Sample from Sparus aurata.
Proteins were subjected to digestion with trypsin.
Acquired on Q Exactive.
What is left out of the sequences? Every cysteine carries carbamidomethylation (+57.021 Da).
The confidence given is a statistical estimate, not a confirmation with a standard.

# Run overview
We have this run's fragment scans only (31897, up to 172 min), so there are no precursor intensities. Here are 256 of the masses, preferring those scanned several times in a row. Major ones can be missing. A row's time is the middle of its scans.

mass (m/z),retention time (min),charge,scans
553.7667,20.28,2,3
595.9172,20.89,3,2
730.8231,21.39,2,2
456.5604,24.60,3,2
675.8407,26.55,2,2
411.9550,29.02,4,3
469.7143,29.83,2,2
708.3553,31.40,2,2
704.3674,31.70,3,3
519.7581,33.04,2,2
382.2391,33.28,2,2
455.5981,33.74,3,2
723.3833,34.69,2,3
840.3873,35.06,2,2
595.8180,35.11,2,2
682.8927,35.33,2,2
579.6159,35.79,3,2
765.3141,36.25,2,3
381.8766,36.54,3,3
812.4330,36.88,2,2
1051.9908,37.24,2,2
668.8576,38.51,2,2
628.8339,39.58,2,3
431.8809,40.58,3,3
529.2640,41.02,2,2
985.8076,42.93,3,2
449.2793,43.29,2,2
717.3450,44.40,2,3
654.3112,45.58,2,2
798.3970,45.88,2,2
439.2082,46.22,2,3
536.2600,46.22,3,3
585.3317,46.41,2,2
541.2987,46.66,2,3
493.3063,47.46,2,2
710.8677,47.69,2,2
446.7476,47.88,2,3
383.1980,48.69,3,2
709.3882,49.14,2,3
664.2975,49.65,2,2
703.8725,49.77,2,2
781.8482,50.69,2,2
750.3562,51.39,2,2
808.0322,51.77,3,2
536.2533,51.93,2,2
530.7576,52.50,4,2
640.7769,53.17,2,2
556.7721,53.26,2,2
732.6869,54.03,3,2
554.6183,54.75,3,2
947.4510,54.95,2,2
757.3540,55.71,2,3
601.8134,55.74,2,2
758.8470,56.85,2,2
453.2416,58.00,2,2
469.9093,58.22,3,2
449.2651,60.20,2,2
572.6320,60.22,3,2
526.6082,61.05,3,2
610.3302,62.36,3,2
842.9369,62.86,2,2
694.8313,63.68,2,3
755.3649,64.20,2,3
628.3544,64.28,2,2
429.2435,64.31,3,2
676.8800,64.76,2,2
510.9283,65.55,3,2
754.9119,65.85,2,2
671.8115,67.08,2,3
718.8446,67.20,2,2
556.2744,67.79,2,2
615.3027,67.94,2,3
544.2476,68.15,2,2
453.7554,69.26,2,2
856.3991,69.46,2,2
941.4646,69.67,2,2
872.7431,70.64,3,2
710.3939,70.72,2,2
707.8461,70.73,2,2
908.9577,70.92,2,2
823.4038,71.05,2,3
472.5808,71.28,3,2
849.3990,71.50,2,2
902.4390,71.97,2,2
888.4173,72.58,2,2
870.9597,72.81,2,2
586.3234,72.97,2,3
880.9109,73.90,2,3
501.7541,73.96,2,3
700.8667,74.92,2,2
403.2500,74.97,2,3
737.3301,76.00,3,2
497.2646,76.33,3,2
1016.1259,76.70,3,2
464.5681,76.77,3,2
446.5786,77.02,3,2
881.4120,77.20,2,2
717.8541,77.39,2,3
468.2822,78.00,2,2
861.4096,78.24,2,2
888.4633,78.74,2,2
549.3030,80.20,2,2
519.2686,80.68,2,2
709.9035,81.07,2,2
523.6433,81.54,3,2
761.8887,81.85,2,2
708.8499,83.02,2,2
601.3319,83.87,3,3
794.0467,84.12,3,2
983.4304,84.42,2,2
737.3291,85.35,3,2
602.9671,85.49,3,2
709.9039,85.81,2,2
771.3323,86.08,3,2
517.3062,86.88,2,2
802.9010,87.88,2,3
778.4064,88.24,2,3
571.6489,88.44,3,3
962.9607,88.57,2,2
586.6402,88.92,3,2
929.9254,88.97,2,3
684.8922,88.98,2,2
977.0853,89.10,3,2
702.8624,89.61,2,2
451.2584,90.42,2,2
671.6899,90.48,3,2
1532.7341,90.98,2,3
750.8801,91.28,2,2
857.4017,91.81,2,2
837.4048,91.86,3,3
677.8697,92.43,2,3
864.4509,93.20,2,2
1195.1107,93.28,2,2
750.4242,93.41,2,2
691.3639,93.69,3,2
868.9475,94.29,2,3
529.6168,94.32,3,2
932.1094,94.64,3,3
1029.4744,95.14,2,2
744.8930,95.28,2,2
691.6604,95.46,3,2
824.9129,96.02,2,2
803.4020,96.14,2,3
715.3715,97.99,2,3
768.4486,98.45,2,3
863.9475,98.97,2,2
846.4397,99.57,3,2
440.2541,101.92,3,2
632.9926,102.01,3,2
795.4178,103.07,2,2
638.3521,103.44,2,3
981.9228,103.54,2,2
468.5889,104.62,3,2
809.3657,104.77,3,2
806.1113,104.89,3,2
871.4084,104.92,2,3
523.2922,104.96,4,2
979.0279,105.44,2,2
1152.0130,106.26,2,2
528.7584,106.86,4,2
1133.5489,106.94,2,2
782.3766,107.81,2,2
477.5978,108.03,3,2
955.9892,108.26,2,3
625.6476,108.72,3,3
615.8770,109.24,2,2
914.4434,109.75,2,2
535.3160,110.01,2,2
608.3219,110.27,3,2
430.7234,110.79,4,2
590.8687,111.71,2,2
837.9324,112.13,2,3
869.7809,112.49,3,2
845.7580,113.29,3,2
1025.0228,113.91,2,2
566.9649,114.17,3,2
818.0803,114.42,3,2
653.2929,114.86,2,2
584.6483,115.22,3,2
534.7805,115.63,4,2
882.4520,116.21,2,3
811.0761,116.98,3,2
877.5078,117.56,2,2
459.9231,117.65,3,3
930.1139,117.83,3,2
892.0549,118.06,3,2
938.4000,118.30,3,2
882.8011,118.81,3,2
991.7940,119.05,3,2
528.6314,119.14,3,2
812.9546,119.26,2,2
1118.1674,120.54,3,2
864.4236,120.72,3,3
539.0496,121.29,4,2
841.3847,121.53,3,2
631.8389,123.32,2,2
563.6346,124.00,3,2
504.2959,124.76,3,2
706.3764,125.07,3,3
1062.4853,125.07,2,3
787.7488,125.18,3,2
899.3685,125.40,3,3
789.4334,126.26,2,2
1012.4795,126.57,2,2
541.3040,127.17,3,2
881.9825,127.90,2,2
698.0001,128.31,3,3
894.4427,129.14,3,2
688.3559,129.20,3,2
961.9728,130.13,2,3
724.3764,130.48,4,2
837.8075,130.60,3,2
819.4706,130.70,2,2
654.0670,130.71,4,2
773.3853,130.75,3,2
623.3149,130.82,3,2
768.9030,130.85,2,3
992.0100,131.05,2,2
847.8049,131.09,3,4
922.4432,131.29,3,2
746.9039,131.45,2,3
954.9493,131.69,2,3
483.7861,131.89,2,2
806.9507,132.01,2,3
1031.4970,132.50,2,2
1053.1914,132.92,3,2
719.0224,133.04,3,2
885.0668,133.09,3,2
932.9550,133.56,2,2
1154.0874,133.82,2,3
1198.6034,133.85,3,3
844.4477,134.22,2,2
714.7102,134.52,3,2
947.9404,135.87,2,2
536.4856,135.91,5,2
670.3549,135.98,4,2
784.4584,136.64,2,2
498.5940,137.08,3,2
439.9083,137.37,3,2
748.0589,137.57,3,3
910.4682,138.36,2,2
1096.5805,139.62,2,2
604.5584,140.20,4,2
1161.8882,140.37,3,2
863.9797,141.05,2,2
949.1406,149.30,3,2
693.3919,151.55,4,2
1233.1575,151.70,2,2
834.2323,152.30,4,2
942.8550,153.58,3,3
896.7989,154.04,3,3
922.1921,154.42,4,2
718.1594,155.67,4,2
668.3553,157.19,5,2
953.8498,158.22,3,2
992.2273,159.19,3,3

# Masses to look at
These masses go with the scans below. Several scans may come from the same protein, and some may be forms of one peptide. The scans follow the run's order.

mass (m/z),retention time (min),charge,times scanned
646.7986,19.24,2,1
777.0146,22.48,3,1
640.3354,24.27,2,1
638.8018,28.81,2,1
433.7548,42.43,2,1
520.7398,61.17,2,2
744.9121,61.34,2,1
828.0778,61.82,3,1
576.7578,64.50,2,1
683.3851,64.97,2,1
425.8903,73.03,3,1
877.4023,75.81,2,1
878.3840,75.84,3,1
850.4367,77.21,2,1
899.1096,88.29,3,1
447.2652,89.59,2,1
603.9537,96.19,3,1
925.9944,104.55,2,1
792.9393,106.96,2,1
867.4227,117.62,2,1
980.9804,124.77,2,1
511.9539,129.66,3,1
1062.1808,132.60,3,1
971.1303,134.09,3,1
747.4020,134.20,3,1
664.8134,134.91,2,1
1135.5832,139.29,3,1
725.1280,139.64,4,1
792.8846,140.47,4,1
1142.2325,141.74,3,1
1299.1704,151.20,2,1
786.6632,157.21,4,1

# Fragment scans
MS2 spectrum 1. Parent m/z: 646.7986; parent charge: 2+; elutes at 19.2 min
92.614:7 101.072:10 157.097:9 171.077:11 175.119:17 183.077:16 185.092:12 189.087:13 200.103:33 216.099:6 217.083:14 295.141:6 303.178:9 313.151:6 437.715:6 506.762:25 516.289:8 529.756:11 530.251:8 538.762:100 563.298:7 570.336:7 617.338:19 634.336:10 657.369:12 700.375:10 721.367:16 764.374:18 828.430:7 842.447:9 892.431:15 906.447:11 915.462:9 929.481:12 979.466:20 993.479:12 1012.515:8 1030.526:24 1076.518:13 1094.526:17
Possible sequences: {"TDPSQM(ox)TNVQR": "99%"}
Matched peaks: 538.762 -> y9++, 506.762 -> y9-CH4SO++, 979.466 -> y8, 617.338 -> y5, 764.374 -> y6, 175.119 -> y1, 892.431 -> y7, 217.083 -> b2, 189.087 -> a2, 1076.518 -> y9, 185.092 -> internal-PS, 529.756 -> y9-H2O++, 700.375 -> y6-CH4SO, 101.072 -> imm. Q, 915.462 -> y8-CH4SO, 303.178 -> y2, 157.097 -> internal-PS-CO, 530.251 -> y9-NH3++, 516.289 -> y4, 1012.515 -> y9-CH4SO, 828.430 -> y7-CH4SO, 437.715 -> y7-H2O++, 295.141 -> internal-PSQ-H2O, 216.099 -> internal-SQ, 313.151 -> internal-PSQ

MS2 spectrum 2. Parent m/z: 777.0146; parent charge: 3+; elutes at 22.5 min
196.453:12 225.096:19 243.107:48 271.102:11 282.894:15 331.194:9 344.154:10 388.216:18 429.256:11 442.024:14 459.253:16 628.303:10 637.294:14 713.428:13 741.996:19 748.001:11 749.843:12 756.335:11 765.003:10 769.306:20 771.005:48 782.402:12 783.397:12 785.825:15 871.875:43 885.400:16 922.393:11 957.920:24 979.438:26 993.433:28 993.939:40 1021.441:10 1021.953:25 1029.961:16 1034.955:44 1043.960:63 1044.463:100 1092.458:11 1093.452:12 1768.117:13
Possible sequences: {"VRDEQAGESGSRPEEDTAATHS": "90%"}
Matched peaks: 1044.463 -> b20++ M+1, 1043.960 -> b20++, 243.107 -> y2, 771.005 -> p-H2O+++, 1034.955 -> b20-H2O++, 871.875 -> b16++, 993.939 -> b19++ M+1, 993.433 -> b19++, 957.920 -> b18++, 225.096 -> y2-H2O, 885.400 -> b8, 749.843 -> b14++, 922.393 -> b17++, 344.154 -> y3, 628.303 -> b5

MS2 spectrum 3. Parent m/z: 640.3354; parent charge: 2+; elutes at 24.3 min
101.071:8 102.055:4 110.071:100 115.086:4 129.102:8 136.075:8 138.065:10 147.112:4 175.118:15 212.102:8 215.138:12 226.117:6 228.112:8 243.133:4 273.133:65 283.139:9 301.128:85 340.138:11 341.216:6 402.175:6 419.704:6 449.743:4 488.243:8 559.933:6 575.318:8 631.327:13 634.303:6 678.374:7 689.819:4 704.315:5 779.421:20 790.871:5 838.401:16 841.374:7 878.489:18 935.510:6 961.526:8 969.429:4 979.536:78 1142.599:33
Possible sequences: {"HYTVTTTTVTR": "99%"}
Matched peaks: 110.071 -> imm. H, 301.128 -> b2, 979.536 -> y9, 273.133 -> a2, 1142.599 -> y10, 779.421 -> y7, 878.489 -> y8, 175.118 -> y1, 631.327 -> p-H2O++, 961.526 -> y9-H2O, 136.075 -> imm. Y, 678.374 -> y6, 402.175 -> b3

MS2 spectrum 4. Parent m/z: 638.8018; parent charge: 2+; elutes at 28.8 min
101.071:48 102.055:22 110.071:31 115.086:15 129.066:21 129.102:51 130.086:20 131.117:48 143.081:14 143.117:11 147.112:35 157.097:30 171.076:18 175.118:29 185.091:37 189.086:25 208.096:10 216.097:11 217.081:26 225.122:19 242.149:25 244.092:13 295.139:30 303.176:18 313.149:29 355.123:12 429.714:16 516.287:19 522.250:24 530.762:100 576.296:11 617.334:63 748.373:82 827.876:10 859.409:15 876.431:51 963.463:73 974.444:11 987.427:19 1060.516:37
Against scan 1, the neutral mass is about 15.99 Da lighter. The peaks in common include that scan's b2, y1, y2, y4 and y5. Moved by the same mass, divided by the ion's charge: scan 1's y6 to 748.373, y7 to 876.431, y8 to 963.463, y9 to 1060.516, y9++ to 530.762.
Possible sequences: {"TDPSQMTNVQR": "99%"}
Matched peaks: 530.762 -> y9++, 748.373 -> y6, 963.463 -> y8, 617.334 -> y5, 876.431 -> y7, 101.071 -> imm. Q, 185.091 -> internal-PS, 1060.516 -> y9, 295.139 -> internal-PSQ-H2O, 157.097 -> internal-PS-CO, 175.118 -> y1, 313.149 -> internal-PSQ, 217.081 -> b2, 189.086 -> a2, 522.250 -> y9-NH3++, 516.287 -> y4, 303.176 -> y2, 429.714 -> y7-H2O++, 859.409 -> y7-NH3, 216.097 -> internal-SQ

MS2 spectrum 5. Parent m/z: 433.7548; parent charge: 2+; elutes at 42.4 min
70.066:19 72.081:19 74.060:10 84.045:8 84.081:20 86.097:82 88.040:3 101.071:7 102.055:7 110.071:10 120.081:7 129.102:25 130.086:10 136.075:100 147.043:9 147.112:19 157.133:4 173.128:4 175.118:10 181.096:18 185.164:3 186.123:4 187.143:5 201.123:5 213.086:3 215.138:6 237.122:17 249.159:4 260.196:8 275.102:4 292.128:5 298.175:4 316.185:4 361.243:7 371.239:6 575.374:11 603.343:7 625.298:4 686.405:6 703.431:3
Possible sequences: {"YQTLTLK": "99%"}
Matched peaks: 136.075 -> imm. Y, 86.097 -> imm. L/I, 129.102 -> y1-H2O, 84.081 -> imm. K-NH3, 147.112 -> y1, 575.374 -> y5, 130.086 -> y1-NH3, 74.060 -> imm. T, 84.045 -> imm. Q-NH3, 260.196 -> y2, 101.071 -> imm. Q, 361.243 -> y3, 686.405 -> y6-NH3, 215.138 -> internal-TL, 292.128 -> b2, 187.143 -> internal-TL-CO, 298.175 -> internal-TLT-H2O, 275.102 -> b2-NH3, 316.185 -> internal-TLT, 703.431 -> y6

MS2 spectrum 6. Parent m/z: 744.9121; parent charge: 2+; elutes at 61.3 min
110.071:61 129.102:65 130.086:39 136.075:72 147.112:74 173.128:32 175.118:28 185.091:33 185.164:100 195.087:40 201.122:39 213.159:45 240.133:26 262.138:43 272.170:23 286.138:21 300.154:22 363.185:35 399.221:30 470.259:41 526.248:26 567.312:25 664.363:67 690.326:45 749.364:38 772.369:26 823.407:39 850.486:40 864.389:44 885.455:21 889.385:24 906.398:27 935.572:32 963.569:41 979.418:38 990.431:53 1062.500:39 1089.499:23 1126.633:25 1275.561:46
Possible sequences: {"RLGQPAINIYTDK": "90%"}
Matched peaks: 147.112 -> y1, 136.075 -> imm. Y, 129.102 -> y1-H2O, 262.138 -> y2, 963.569 -> b9, 850.486 -> b8, 130.086 -> y1-NH3, 363.185 -> y3, 935.572 -> a9, 526.248 -> y4, 1126.633 -> b10

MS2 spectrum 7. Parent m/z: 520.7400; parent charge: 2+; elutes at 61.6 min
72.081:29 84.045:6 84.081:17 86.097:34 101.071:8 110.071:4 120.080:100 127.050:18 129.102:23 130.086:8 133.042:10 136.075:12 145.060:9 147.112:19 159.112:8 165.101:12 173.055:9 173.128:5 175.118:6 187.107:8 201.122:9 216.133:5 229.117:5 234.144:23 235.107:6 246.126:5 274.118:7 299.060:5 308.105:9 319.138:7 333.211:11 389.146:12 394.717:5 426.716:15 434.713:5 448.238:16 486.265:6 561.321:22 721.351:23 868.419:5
Possible sequences: {"GDFCIDVSK": "99%"}
Matched peaks: 120.080 -> imm. F, 86.097 -> imm. L/I, 72.081 -> imm. V, 234.144 -> y2, 129.102 -> y1-H2O, 721.351 -> y6, 561.321 -> y5, 147.112 -> y1, 84.081 -> imm. K-NH3, 448.238 -> y4, 389.146 -> internal-CID, 333.211 -> y3, 133.042 -> imm. C(cam), 173.055 -> b2, 201.122 -> internal-ID-CO, 145.060 -> a2, 308.105 -> internal-FC, 130.086 -> y1-NH3, 187.107 -> internal-VS, 159.112 -> internal-VS-CO, 274.118 -> internal-CI, 434.713 -> y7++, 216.133 -> y2-H2O, 868.419 -> y7, 229.117 -> internal-ID, 246.126 -> internal-CI-CO

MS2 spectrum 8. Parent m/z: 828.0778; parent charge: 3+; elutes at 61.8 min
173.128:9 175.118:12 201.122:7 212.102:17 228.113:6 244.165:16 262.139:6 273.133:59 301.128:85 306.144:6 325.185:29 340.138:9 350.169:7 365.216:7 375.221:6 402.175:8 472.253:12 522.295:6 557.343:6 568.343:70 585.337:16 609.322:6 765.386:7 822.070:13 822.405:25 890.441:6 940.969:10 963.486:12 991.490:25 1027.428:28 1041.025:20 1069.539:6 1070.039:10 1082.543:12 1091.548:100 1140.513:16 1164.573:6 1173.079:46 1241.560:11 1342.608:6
Against scan 3, this peptide measures about 1202.56 Da heavier. The peaks in common include scan 3's b2, b3 and y1.
Possible sequences: {"HYTVTTTTVTREEPNTEFVTR": "90%"}
Matched peaks: 1091.548 -> y19++, 301.128 -> b2, 273.133 -> a2, 1173.079 -> y20++, 822.405 -> p-NH3+++, 991.490 -> y17++, 1041.025 -> y18++, 212.102 -> internal-PN, 822.070 -> p-H2O+++, 1082.543 -> y19-H2O++, 963.486 -> y8, 175.118 -> y1, 940.969 -> y16++, 402.175 -> b3, 1164.573 -> y20-NH3++, 890.441 -> y15++
Further peaks fit a co-eluting peptide: SLNTTLGDDEYTTAR [z=2] - 201.122 -> b2, 1027.428 -> y9, 1140.513 -> y10, 1241.560 -> y11, 1342.608 -> y12

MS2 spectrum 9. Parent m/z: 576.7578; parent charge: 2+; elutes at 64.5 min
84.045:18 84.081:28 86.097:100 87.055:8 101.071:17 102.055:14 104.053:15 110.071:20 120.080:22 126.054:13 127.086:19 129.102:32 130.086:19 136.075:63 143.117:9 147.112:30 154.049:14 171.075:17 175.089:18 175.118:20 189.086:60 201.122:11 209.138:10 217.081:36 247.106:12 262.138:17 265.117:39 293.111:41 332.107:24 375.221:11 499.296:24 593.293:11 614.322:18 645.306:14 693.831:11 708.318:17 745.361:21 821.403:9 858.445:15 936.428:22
Possible sequences: {"SEDLDSMIDK": "99%"}
Matched peaks: 86.097 -> imm. L/I, 189.086 -> a2, 217.081 -> b2, 129.102 -> y1-H2O, 147.112 -> y1, 84.081 -> imm. K-NH3, 332.107 -> b3, 936.428 -> y8, 130.086 -> y1-NH3, 84.045 -> imm. E-H2O, 708.318 -> y6, 262.138 -> y2, 104.053 -> imm. M, 102.055 -> imm. E, 375.221 -> y3, 593.293 -> y5, 821.403 -> y7

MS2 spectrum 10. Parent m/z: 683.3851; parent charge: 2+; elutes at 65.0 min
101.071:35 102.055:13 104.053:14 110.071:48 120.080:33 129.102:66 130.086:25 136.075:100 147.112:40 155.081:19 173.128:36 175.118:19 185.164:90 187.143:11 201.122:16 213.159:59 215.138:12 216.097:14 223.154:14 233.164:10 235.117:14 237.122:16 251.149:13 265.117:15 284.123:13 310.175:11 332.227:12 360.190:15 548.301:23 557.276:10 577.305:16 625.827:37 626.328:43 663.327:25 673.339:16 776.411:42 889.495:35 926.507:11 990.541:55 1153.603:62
Possible sequences: {"VLYTLLDSEGKK": "99%"}
Matched peaks: 136.075 -> imm. Y, 185.164 -> a2, 129.102 -> y1-H2O, 1153.603 -> y10, 213.159 -> b2, 990.541 -> y9, 776.411 -> y7, 147.112 -> y1, 889.495 -> y8, 663.327 -> y6, 130.086 -> y1-NH3, 548.301 -> y5, 577.305 -> y10++, 237.122 -> internal-YT-CO, 265.117 -> internal-YT, 102.055 -> imm. E, 332.227 -> y3, 215.138 -> internal-TL, 187.143 -> internal-TL-CO

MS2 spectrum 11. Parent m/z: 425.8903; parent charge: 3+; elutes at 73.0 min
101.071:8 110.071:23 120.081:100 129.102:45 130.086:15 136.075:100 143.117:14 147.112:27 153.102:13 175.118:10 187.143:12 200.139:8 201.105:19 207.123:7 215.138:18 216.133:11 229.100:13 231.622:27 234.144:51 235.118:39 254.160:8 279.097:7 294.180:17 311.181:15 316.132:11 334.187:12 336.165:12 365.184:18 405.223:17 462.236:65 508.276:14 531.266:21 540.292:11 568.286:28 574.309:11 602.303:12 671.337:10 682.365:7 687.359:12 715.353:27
Possible sequences: {"PHVAYFVPMSK": "99%"}
Matched peaks: 120.081 -> imm. F, 136.075 -> imm. Y, 462.236 -> y4, 234.144 -> y2, 129.102 -> y1-H2O, 235.118 -> b2, 568.286 -> b5, 715.353 -> b6, 147.112 -> y1, 231.622 -> y4++, 110.071 -> imm. H, 201.105 -> internal-PM-CO, 365.184 -> y3, 405.223 -> b4, 130.086 -> y1-NH3, 229.100 -> internal-PM, 687.359 -> a6, 334.187 -> b3, 316.132 -> internal-PMS, 216.133 -> y2-H2O, 540.292 -> a5, 207.123 -> a2

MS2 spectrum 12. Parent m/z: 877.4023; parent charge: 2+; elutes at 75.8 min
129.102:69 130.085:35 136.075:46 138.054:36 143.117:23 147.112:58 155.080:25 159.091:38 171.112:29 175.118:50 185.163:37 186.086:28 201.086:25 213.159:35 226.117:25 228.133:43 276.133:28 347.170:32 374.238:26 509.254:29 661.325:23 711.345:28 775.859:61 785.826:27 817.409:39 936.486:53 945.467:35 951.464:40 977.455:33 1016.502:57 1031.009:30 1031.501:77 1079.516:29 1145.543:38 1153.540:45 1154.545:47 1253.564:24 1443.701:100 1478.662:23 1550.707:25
Possible sequences: {"FQAMMEAQGVANETAR": "99%"}
Matched peaks: 1016.502 -> y10, 175.118 -> y1, 228.133 -> internal-GVA, 817.409 -> y8, 1145.543 -> y11, 945.467 -> y9, 347.170 -> b3, 276.133 -> b2, 661.325 -> y6, 1478.662 -> y14

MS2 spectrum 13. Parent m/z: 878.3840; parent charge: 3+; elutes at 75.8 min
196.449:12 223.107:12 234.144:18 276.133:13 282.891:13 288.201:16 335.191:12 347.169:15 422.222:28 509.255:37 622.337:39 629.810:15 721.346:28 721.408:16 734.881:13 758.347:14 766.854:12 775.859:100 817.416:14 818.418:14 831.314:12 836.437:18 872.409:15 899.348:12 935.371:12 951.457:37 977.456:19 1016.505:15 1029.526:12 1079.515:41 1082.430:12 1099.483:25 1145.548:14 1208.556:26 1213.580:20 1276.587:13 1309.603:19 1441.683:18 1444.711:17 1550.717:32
Possible sequences: not identified
Several fragments fit a peptide of similar m/z: FQAMMEAQGVANETAR [z=2] - 276.133 -> b2, 347.169 -> b3, 817.416 -> y8, 1016.505 -> y10, 1145.548 -> y11, 1276.587 -> y12

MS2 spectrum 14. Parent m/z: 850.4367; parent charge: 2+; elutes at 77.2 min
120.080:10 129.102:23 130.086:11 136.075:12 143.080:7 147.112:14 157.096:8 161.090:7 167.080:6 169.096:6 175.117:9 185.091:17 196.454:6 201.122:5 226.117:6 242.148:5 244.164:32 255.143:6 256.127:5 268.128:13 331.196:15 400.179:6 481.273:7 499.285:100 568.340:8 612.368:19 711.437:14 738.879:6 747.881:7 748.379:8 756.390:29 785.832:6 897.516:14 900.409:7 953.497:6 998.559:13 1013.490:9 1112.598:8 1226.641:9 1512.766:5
Possible sequences: {"STPSTNNTWVIPASPK": "99%"}
Matched peaks: 499.285 -> y5, 244.164 -> y2, 756.390 -> y14++, 129.102 -> y1-H2O, 612.368 -> y6, 185.091 -> internal-PS, 331.196 -> y3, 147.112 -> y1, 897.516 -> y8, 711.437 -> y7, 268.128 -> b3-H2O, 998.559 -> y9, 130.086 -> y1-NH3, 1226.641 -> y11, 157.096 -> internal-PS-CO, 1112.598 -> y10, 748.379 -> y14-NH3++ M+1, 747.881 -> y14-NH3++, 161.090 -> a2, 481.273 -> y5-H2O, 169.096 -> internal-PA, 167.080 -> internal-PS-H2O, 400.179 -> internal-PSTN, 256.127 -> internal-PAS

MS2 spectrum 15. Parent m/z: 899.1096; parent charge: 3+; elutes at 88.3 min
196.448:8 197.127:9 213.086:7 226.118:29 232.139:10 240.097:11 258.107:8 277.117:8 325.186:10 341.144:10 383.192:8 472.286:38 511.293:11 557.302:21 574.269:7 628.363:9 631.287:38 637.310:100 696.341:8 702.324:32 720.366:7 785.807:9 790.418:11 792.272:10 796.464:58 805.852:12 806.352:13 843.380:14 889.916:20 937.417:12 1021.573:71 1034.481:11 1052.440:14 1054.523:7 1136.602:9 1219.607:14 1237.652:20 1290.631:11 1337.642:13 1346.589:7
Possible sequences: {"EQTDGAQIDTSQAITDPQPVQPSLR": "90%"}
Matched peaks: 1021.573 -> y9, 796.464 -> y7, 472.286 -> y4, 1237.652 -> y11, 843.380 -> b8, 1219.607 -> y23++, 511.293 -> y9++, 240.097 -> b2-H2O, 341.144 -> b3-H2O, 325.186 -> internal-QPV, 1136.602 -> y10, 258.107 -> b2

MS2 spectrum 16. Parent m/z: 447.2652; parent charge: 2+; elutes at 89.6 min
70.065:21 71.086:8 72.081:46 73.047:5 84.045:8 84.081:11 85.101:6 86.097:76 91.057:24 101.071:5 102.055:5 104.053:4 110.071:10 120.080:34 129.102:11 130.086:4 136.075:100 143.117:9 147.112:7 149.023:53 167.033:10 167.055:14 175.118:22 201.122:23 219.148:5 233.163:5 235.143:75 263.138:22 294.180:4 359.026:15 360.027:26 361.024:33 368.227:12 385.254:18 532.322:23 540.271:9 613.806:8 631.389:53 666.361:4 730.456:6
Possible sequences: {"YVVFPLR": "99%"}
Matched peaks: 136.075 -> imm. Y, 86.097 -> imm. L/I, 235.143 -> a2, 631.389 -> y5, 72.081 -> imm. V, 120.080 -> imm. F, 532.322 -> y4, 175.118 -> y1, 263.138 -> b2, 70.065 -> imm. P, 385.254 -> y3, 368.227 -> y3-NH3, 730.456 -> y6

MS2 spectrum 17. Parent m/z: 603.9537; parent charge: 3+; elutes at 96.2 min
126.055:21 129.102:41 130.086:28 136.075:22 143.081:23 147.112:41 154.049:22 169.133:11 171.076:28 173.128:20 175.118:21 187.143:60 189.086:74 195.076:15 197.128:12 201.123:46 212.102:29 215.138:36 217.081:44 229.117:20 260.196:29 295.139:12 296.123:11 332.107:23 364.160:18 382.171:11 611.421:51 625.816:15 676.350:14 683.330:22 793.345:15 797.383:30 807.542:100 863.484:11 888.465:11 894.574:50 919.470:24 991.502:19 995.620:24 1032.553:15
Compared with scan 9, this peptide measures about 657.34 Da heavier. Shared peaks include that scan's b2, b3 and y1. Shifted by that mass: that scan's y2 to 919.470 (y8 here), y3 to 1032.553 (y9 here).
Possible sequences: {"SEDLDSMIDKTEGEIK": "99%"}
Matched peaks: 189.086 -> a2, 217.081 -> b2, 129.102 -> y1-H2O, 147.112 -> y1, 797.383 -> y14++, 260.196 -> y2, 130.086 -> y1-NH3, 919.470 -> y8, 332.107 -> b3, 683.330 -> y12++, 625.816 -> y11++, 1032.553 -> y9, 676.350 -> y6

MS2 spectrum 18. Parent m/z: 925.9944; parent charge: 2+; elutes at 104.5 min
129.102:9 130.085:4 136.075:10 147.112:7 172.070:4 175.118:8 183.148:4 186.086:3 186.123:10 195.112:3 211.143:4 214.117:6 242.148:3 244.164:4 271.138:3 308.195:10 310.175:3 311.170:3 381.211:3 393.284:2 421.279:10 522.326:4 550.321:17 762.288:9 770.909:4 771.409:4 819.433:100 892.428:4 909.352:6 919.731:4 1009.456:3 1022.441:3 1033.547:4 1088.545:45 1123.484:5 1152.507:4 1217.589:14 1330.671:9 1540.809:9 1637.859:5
Possible sequences: {"NVPPILEPVGCSTLAQR": "90%"}
Matched peaks: 819.433 -> y15++, 1088.545 -> y10, 550.321 -> internal-PPILE, 1217.589 -> y11, 308.195 -> internal-PPI, 186.123 -> a2, 421.279 -> internal-PPIL, 1540.809 -> y14, 1330.671 -> y12, 175.118 -> y1, 214.117 -> b2, 1637.859 -> y15, 892.428 -> y8, 211.143 -> internal-PI, 183.148 -> internal-PI-CO, 771.409 -> y14++ M+1, 770.909 -> y14++, 195.112 -> internal-PP, 311.170 -> b3

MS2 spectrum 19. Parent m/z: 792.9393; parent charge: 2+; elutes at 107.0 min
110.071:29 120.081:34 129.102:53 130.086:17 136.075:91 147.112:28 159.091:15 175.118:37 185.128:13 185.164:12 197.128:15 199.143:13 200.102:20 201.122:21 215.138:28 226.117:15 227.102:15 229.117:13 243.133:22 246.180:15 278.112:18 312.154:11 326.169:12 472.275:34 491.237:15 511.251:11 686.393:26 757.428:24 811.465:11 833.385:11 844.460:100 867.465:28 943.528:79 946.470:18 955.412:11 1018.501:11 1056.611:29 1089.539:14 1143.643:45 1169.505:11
Possible sequences: {"ELAQSLVSAGNGLGIR": "99%"}
Matched peaks: 844.460 -> y9, 943.528 -> y10, 1143.643 -> y12, 175.118 -> y1, 1056.611 -> y11, 215.138 -> a2, 686.393 -> y7, 757.428 -> y8, 243.133 -> b2, 201.122 -> internal-SL, 200.102 -> internal-AQ, 185.128 -> internal-LA, 511.251 -> b5-H2O

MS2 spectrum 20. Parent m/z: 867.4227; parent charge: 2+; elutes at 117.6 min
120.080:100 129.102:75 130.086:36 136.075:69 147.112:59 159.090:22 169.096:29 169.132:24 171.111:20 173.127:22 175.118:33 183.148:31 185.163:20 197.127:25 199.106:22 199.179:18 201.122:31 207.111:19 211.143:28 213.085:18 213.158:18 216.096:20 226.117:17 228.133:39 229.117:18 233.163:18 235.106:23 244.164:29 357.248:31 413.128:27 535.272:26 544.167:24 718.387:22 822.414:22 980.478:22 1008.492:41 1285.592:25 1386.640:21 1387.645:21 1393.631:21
Possible sequences: {"FSLTGGYWTSVSTEAK": "99%"}
Matched peaks: 120.080 -> imm. F, 129.102 -> y1-H2O, 136.075 -> imm. Y, 147.112 -> y1, 1008.492 -> y9, 130.086 -> y1-NH3, 201.122 -> y2-NH3, 535.272 -> y5, 1285.592 -> y12, 235.106 -> b2, 822.414 -> y8, 159.090 -> imm. W, 1387.645 -> b13, 1386.640 -> y13, 216.096 -> internal-TGG, 207.111 -> a2

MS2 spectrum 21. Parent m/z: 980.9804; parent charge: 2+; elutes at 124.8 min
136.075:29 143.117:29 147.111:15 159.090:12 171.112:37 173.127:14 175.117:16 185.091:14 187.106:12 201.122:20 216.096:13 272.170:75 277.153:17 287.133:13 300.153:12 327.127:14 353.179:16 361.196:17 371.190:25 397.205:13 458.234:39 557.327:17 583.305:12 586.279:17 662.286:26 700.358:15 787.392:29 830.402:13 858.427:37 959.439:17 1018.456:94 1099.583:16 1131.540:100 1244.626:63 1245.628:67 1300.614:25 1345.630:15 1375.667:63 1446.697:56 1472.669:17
Possible sequences: {"GIESQAMLLCASIEGEPR": "99%"}
Matched peaks: 1131.540 -> y10, 1018.456 -> y9, 272.170 -> y2, 1245.628 -> y11 M+1, 1244.626 -> y11, 1375.667 -> y12, 1446.697 -> y13, 458.234 -> y4, 171.112 -> b2, 858.427 -> y8, 787.392 -> y7, 143.117 -> a2, 201.122 -> internal-SI, 586.279 -> b6, 175.117 -> y1, 700.358 -> y6, 173.127 -> internal-SI-CO, 830.402 -> b8, 216.096 -> internal-SQ, 287.133 -> internal-SQA, 300.153 -> b3

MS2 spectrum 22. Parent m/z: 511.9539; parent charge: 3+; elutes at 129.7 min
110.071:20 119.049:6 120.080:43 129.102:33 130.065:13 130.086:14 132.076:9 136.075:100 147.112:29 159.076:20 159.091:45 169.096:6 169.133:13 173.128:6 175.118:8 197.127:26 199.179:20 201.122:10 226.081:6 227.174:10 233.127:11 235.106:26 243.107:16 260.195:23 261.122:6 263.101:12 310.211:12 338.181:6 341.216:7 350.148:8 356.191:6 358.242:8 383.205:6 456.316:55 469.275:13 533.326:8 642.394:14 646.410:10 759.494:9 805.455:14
Possible sequences: {"LLNQPYYWPVIK": "99%"}
Matched peaks: 136.075 -> imm. Y, 456.316 -> y4, 159.091 -> imm. W, 129.102 -> y1-H2O, 147.112 -> y1, 197.127 -> internal-PV, 260.195 -> y2, 199.179 -> a2, 243.107 -> internal-NQ, 805.455 -> y6, 642.394 -> y5, 130.086 -> y1-NH3, 169.133 -> internal-PV-CO, 469.275 -> b4, 310.211 -> internal-PVI, 233.127 -> internal-PY-CO, 227.174 -> b2, 350.148 -> internal-YW, 341.216 -> b3, 261.122 -> internal-PY, 383.205 -> internal-WPV, 356.191 -> internal-LNQ

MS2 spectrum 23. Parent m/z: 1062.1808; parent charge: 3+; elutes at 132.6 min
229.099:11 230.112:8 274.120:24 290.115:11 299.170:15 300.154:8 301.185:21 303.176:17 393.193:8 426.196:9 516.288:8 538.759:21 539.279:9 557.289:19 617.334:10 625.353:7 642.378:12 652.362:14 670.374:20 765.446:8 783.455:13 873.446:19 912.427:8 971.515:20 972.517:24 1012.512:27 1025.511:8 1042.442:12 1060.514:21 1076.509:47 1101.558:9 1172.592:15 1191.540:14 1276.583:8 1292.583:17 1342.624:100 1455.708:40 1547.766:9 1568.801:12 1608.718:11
Compared with scan 1, the neutral mass is about 1891.94 Da heavier. Recurring here: that scan's y2, y4, y5, y9 and y9++.
Possible sequences: {"AAMFPETLETGTTILSTQTDPSQM(ox)TNVQR": "90%"}
Matched peaks: 1076.509 -> y9, 1012.512 -> y9-CH4SO, 274.120 -> b3, 538.759 -> y9++, 1292.583 -> y11, 303.176 -> y2, 1191.540 -> y10, 1608.718 -> y14, 617.334 -> y5, 516.288 -> y4

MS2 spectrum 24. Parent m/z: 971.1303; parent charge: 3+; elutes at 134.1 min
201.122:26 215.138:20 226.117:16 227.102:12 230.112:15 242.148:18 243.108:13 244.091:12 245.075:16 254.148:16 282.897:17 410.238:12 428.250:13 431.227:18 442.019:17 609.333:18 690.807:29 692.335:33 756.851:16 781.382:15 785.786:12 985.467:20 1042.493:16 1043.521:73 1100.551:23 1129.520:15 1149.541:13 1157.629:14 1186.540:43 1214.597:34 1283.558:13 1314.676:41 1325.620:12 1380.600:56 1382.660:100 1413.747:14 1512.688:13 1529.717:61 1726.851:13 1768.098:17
Possible sequences: {"TRLVGDESLENWEPVGSGGFGDVYTAR": "90%"}
Matched peaks: 1382.660 -> y14, 1529.717 -> b13, 1186.540 -> y12, 1214.597 -> b11, 201.122 -> internal-SL, 1100.551 -> b10, 985.467 -> y9, 609.333 -> y5, 756.851 -> b13-NH3++, 254.148 -> internal-PVG, 1042.493 -> y10, 245.075 -> internal-DE, 1129.520 -> y11, 781.382 -> y7, 1512.688 -> b13-NH3, 227.102 -> internal-EP, 244.091 -> internal-EN

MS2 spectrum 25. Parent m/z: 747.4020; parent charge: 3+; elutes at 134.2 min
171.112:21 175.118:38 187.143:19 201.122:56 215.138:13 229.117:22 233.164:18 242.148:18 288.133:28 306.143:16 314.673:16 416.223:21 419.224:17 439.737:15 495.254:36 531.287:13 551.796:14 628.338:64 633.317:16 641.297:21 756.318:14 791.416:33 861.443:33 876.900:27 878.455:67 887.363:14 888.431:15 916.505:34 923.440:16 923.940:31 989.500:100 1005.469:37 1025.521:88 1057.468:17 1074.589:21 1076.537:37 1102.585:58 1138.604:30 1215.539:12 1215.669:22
Possible sequences: no confident match

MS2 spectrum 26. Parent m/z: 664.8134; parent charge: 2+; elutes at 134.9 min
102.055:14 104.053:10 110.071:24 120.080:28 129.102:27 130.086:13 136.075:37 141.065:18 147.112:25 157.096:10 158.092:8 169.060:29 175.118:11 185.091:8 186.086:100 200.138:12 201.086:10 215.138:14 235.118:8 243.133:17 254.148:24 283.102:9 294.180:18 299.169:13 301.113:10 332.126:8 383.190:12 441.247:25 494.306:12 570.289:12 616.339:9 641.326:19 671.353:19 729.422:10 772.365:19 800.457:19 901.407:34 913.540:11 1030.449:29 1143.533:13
Possible sequences: {"ANLEEMAEFFK": "99%"}
Matched peaks: 186.086 -> b2, 901.407 -> y7, 1030.449 -> y8, 169.060 -> b2-NH3, 120.080 -> imm. F, 129.102 -> y1-H2O, 147.112 -> y1, 441.247 -> y3, 772.365 -> y6, 641.326 -> y5, 294.180 -> y2, 243.133 -> internal-LE, 215.138 -> internal-LE-CO, 102.055 -> imm. E, 1143.533 -> y9, 130.086 -> y1-NH3, 299.169 -> b3, 570.289 -> y4, 104.053 -> imm. M, 201.086 -> internal-AE, 158.092 -> a2, 332.126 -> internal-EMA

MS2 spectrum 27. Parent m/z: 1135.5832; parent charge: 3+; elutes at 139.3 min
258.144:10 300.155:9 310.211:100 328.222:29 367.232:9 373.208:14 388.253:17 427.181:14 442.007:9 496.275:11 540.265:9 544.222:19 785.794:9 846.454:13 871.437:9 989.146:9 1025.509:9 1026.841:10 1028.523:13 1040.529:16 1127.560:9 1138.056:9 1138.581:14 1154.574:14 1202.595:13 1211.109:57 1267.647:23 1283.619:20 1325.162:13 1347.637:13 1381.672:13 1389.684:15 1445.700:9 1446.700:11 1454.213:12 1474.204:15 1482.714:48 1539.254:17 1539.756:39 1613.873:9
Possible sequences: {"ITIIGEEDLPAEEIKEDLIENGHSEEILQK": "90%"}
Matched peaks: 310.211 -> b3-H2O, 1211.109 -> y21++, 1482.714 -> y26++, 1539.756 -> y27++ M+1, 328.222 -> b3, 1267.647 -> y22++, 1283.619 -> y11, 388.253 -> y3, 1539.254 -> y27++, 1040.529 -> y9, 1474.204 -> y26-NH3++, 1389.684 -> y24++, 427.181 -> internal-PAEE, 1154.574 -> y10, 846.454 -> y7, 1202.595 -> b22-H2O++, 1325.162 -> y23++, 1454.213 -> y25++, 258.144 -> y2-NH3, 1445.700 -> y25-NH3++, 871.437 -> b8, 540.265 -> internal-PAEEI, 300.155 -> internal-IGE

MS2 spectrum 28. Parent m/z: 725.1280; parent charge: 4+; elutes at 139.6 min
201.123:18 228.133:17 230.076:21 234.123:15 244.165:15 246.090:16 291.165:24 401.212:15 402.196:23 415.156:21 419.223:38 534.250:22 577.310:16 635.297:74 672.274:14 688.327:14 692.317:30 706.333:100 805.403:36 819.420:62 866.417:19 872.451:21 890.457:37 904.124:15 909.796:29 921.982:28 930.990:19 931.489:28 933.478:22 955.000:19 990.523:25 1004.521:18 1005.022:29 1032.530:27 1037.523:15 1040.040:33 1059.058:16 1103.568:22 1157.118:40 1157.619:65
Possible sequences: {"VANDNAPVHALRPGFLSTFALATDQGSK": "99%"}
Matched peaks: 706.333 -> y7, 635.297 -> y6, 1157.619 -> y22++ M+1, 819.420 -> y8, 1157.118 -> y22++, 419.223 -> y4, 890.457 -> y9, 1040.040 -> b20++, 1005.022 -> b19++ M+1, 909.796 -> y26+++, 921.982 -> b18-H2O++, 931.489 -> b18++ M+1, 990.523 -> y19++, 291.165 -> y3, 402.196 -> y4-NH3, 534.250 -> y5, 933.478 -> y27+++, 415.156 -> internal-ANDN, 872.451 -> y9-H2O, 230.076 -> internal-ND, 930.990 -> b18++, 201.123 -> internal-LS, 1004.521 -> b19++, 1059.058 -> y20++, 401.212 -> y4-H2O, 1037.523 -> y10, 688.327 -> y7-H2O
Further peaks fit a co-eluting peptide: NMDPLNECVANLLNQSTDK [z=3] - 246.090 -> b2, 692.317 -> y6, 805.403 -> y7, 1032.530 -> y9, 1103.568 -> y10

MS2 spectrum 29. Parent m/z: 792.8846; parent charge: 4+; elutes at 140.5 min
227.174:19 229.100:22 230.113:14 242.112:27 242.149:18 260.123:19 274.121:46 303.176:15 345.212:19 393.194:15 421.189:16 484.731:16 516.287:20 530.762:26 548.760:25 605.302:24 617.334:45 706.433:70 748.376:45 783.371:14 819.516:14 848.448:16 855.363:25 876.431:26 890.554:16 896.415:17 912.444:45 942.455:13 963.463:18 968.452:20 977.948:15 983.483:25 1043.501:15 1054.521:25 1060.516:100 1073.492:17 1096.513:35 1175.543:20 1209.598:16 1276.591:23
Against scan 23, this peptide measures about 16.01 Da lighter. Recurring here: that scan's b3, y2, y4 and y5. Shifted by that mass, divided by the ion's charge: that scan's y9 to 1060.516, y9++ to 530.762, y10 to 1175.543, y11 to 1276.591.
Possible sequences: {"AAMFPETLETGTTILSTQTDPSQMTNVQR": "90%"}
Matched peaks: 1060.516 -> y9, 274.121 -> b3, 617.334 -> y5, 748.376 -> y6, 242.112 -> internal-TGT-H2O, 876.431 -> y7, 530.762 -> y9++, 1276.591 -> y11, 1175.543 -> y10, 516.287 -> y4, 227.174 -> internal-IL, 260.123 -> internal-TGT, 963.463 -> y8, 1073.492 -> b10-H2O, 421.189 -> b4, 303.176 -> y2, 393.194 -> a4, 230.113 -> internal-TQ

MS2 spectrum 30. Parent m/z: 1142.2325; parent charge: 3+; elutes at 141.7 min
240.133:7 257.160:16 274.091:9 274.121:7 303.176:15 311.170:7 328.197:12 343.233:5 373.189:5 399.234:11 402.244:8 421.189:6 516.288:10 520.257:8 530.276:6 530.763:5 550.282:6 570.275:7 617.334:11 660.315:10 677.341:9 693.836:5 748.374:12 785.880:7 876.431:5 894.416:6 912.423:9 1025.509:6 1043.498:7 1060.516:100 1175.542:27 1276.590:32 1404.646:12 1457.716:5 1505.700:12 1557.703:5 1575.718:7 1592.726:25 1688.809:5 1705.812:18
Relative to scan 29, the neutral mass is about 256.17 Da heavier. The peaks in common include that scan's y4, y5, y6, y7, y9, y9++, y10 and y11. Moved by the same mass: that scan's b3 to 530.276 (b5 here), b4 to 677.341 (b6 here).
Possible sequences: {"VR(cit)AAMFPETLETGTTILSTQTDPSQMTNVQR": "90%"}
Matched peaks: 1060.516 -> y9, 1276.590 -> y11, 1175.542 -> y10, 1592.726 -> y14, 1705.812 -> y15, 257.160 -> b2, 303.176 -> y2, 748.374 -> y6, 1505.700 -> y13, 1404.646 -> y12, 328.197 -> b3, 617.334 -> y5, 399.234 -> b4, 660.315 -> b6-NH3, 516.288 -> y4, 677.341 -> b6, 402.244 -> y3, 1043.498 -> y9-NH3, 240.133 -> b2-NH3, 274.121 -> internal-AAM, 570.275 -> internal-PETLE, 311.170 -> b3-NH3, 421.189 -> internal-AAMF, 530.276 -> b5, 550.282 -> b10-H2O++, 876.431 -> y7, 530.763 -> y9++, 693.836 -> b13-H2O++

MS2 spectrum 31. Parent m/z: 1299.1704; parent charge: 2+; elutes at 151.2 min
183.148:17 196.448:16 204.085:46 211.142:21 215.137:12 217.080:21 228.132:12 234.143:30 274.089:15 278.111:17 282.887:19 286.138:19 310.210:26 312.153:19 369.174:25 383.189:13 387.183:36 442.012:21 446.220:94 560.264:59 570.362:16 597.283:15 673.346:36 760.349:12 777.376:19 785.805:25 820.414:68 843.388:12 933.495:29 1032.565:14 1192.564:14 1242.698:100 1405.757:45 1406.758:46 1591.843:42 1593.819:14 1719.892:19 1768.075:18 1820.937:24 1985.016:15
Possible sequences: {"AVDTLNYTQWYPIVIFLNPDSK": "99%"}
Matched peaks: 1242.698 -> y11, 446.220 -> y4, 820.414 -> y7, 560.264 -> y5, 1406.758 -> y12 M+1, 1405.757 -> y12, 1591.843 -> y13, 673.346 -> y6, 387.183 -> b4, 234.143 -> y2, 933.495 -> y8, 310.210 -> internal-PIV, 369.174 -> b4-H2O, 1820.937 -> y15, 217.080 -> internal-DT, 211.142 -> internal-PI, 1719.892 -> y14, 777.376 -> b7, 286.138 -> b3, 183.148 -> internal-PI-CO, 278.111 -> internal-NY, 570.362 -> internal-PIVIF, 597.283 -> b6-NH3, 1032.565 -> y9, 1192.564 -> b10, 228.132 -> internal-LN, 760.349 -> b7-NH3, 215.137 -> internal-TL

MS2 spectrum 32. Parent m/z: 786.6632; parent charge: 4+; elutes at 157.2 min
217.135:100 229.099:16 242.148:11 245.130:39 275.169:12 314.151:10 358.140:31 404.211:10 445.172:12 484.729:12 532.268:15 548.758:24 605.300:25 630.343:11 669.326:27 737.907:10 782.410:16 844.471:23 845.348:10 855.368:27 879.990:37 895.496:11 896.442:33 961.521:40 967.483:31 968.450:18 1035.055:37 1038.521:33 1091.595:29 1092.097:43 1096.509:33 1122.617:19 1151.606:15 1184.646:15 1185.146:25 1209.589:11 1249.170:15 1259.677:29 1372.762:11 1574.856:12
Possible sequences: {"MLSSPMESVLFYAITTLHNLLLHQEGAK": "99%"}
Matched peaks: 217.135 -> a2, 1092.097 -> y19++ M+1, 961.521 -> y17++, 245.130 -> b2, 879.990 -> y16++, 1035.055 -> y18++, 358.140 -> internal-PME, 1091.595 -> y19++, 1259.677 -> y11, 669.326 -> y6, 1185.146 -> y21++ M+1, 844.471 -> y15++, 1122.617 -> y10, 229.099 -> internal-PM, 782.410 -> y7, 532.268 -> y5, 1249.170 -> y22++, 1184.646 -> y21++, 1574.856 -> y14, 275.169 -> y3, 445.172 -> internal-SPME, 630.343 -> y11++, 895.496 -> y8, 1372.762 -> y12, 404.211 -> y4, 845.348 -> b8-H2O, 314.151 -> b3-H2O
Further peaks fit a co-eluting peptide: NYHPNTQIQILAAGAETMLFK [z=3] - 855.368 -> b7, 896.442 -> y8, 967.483 -> y9, 968.450 -> b8, 1038.521 -> y10, 1096.509 -> b9, 1151.606 -> y11, 1209.589 -> b10

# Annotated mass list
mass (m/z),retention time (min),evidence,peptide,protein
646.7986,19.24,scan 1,TDPSQM(ox)TNVQR,JUP
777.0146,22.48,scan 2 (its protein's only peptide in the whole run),VRDEQAGESGSRPEEDTAATHS,COQ3 (rests on one peptide)
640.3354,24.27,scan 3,HYTVTTTTVTR,JUP
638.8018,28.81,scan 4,TDPSQMTNVQR,JUP
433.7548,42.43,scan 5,YQTLTLK,SMC3
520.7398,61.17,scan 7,GDFCIDVSK,Nucleoside diphosphate kinase (A0A671VSM6)
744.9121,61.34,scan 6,RLGQPAINIYTDK,ewsr1b
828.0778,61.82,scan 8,HYTVTTTTVTREEPNTEFVTR,JUP
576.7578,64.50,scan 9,SEDLDSMIDK,SMC3
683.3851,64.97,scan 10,VLYTLLDSEGKK,Receptor-interacting serine/threonine-protein kinase 3-like (A0A671YB67)
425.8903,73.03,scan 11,PHVAYFVPMSK,YARS1
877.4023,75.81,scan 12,FQAMMEAQGVANETAR,TYMP
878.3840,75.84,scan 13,unlabelled,-
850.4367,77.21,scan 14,STPSTNNTWVIPASPK,CAMSAP3
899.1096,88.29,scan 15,EQTDGAQIDTSQAITDPQPVQPSLR,CAMSAP3
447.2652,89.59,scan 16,YVVFPLR,YARS1
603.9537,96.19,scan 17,SEDLDSMIDKTEGEIK,SMC3
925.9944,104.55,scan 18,NVPPILEPVGCSTLAQR,RPS6KA3
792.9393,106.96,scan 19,ELAQSLVSAGNGLGIR,TYMP
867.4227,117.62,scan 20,FSLTGGYWTSVSTEAK,RPS6KA3
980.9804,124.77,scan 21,GIESQAMLLCASIEGEPR,YARS1
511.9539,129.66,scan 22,LLNQPYYWPVIK,JUP
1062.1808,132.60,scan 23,AAMFPETLETGTTILSTQTDPSQM(ox)TNVQR,JUP
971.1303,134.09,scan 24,TRLVGDESLENWEPVGSGGFGDVYTAR,Receptor-interacting serine/threonine-protein kinase 3-like (A0A671YB67)
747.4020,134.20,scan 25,unlabelled,-
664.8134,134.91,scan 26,ANLEEMAEFFK,ewsr1b
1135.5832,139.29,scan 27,ITIIGEEDLPAEEIKEDLIENGHSEEILQK,BPNT1
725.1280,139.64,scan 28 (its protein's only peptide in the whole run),VANDNAPVHALRPGFLSTFALATDQGSK,LAMTOR3 (rests on one peptide)
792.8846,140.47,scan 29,AAMFPETLETGTTILSTQTDPSQMTNVQR,JUP
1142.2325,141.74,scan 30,VR(cit)AAMFPETLETGTTILSTQTDPSQMTNVQR,JUP
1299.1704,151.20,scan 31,AVDTLNYTQWYPIVIFLNPDSK,TJP2
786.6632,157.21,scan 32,MLSSPMESVLFYAITTLHNLLLHQEGAK,JUP

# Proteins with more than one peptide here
- Scans 1, 3, 4, 8, 22, 23, 29, 30 and 32: 7 peptides of Junction plakoglobin a (JUP, A0A671TTF4). These scans cover residues 48-68, 72-102, 221-248 and 475-486 of its 724 residues.
- Scans 5, 9 and 17: 3 peptides of Structural maintenance of chromosomes protein (SMC3, A0A671VZ42). These scans cover residues 880-895 and 957-963 of its 1217 residues.
- Scans 6 and 26: 2 peptides of EWS RNA-binding protein 1b (ewsr1b, A0A671V4D0). These scans cover residues 332-342 and 352-364 of its 601 residues.
- Scans 10 and 24: 2 peptides of Receptor-interacting serine/threonine-protein kinase 3-like (LOC115586810, A0A671YB67). These scans cover residues 10-36 and 511-522 of its 545 residues.
- Scans 11, 16 and 21: 3 peptides of Tyrosine--tRNA ligase (YARS1, A0A671U9T9). These scans cover residues 48-58, 266-272 and 438-455 of its 533 residues.
- Scans 12 and 19: 2 peptides of Thymidine phosphorylase (TYMP, A0A671W9R7). These scans cover residues 274-289 and 367-382 of its 505 residues.
- Scans 14 and 15: 2 peptides of Calmodulin regulated spectrin associated protein family member 3 (CAMSAP3, A0A671XFQ8). These scans cover residues 186-210 and 821-836 of its 1434 residues.
- Scans 18 and 20: 2 peptides of Ribosomal protein S6 kinase (RPS6KA3, A0A671X2C1). These scans cover residues 637-652 and 712-728 of its 739 residues.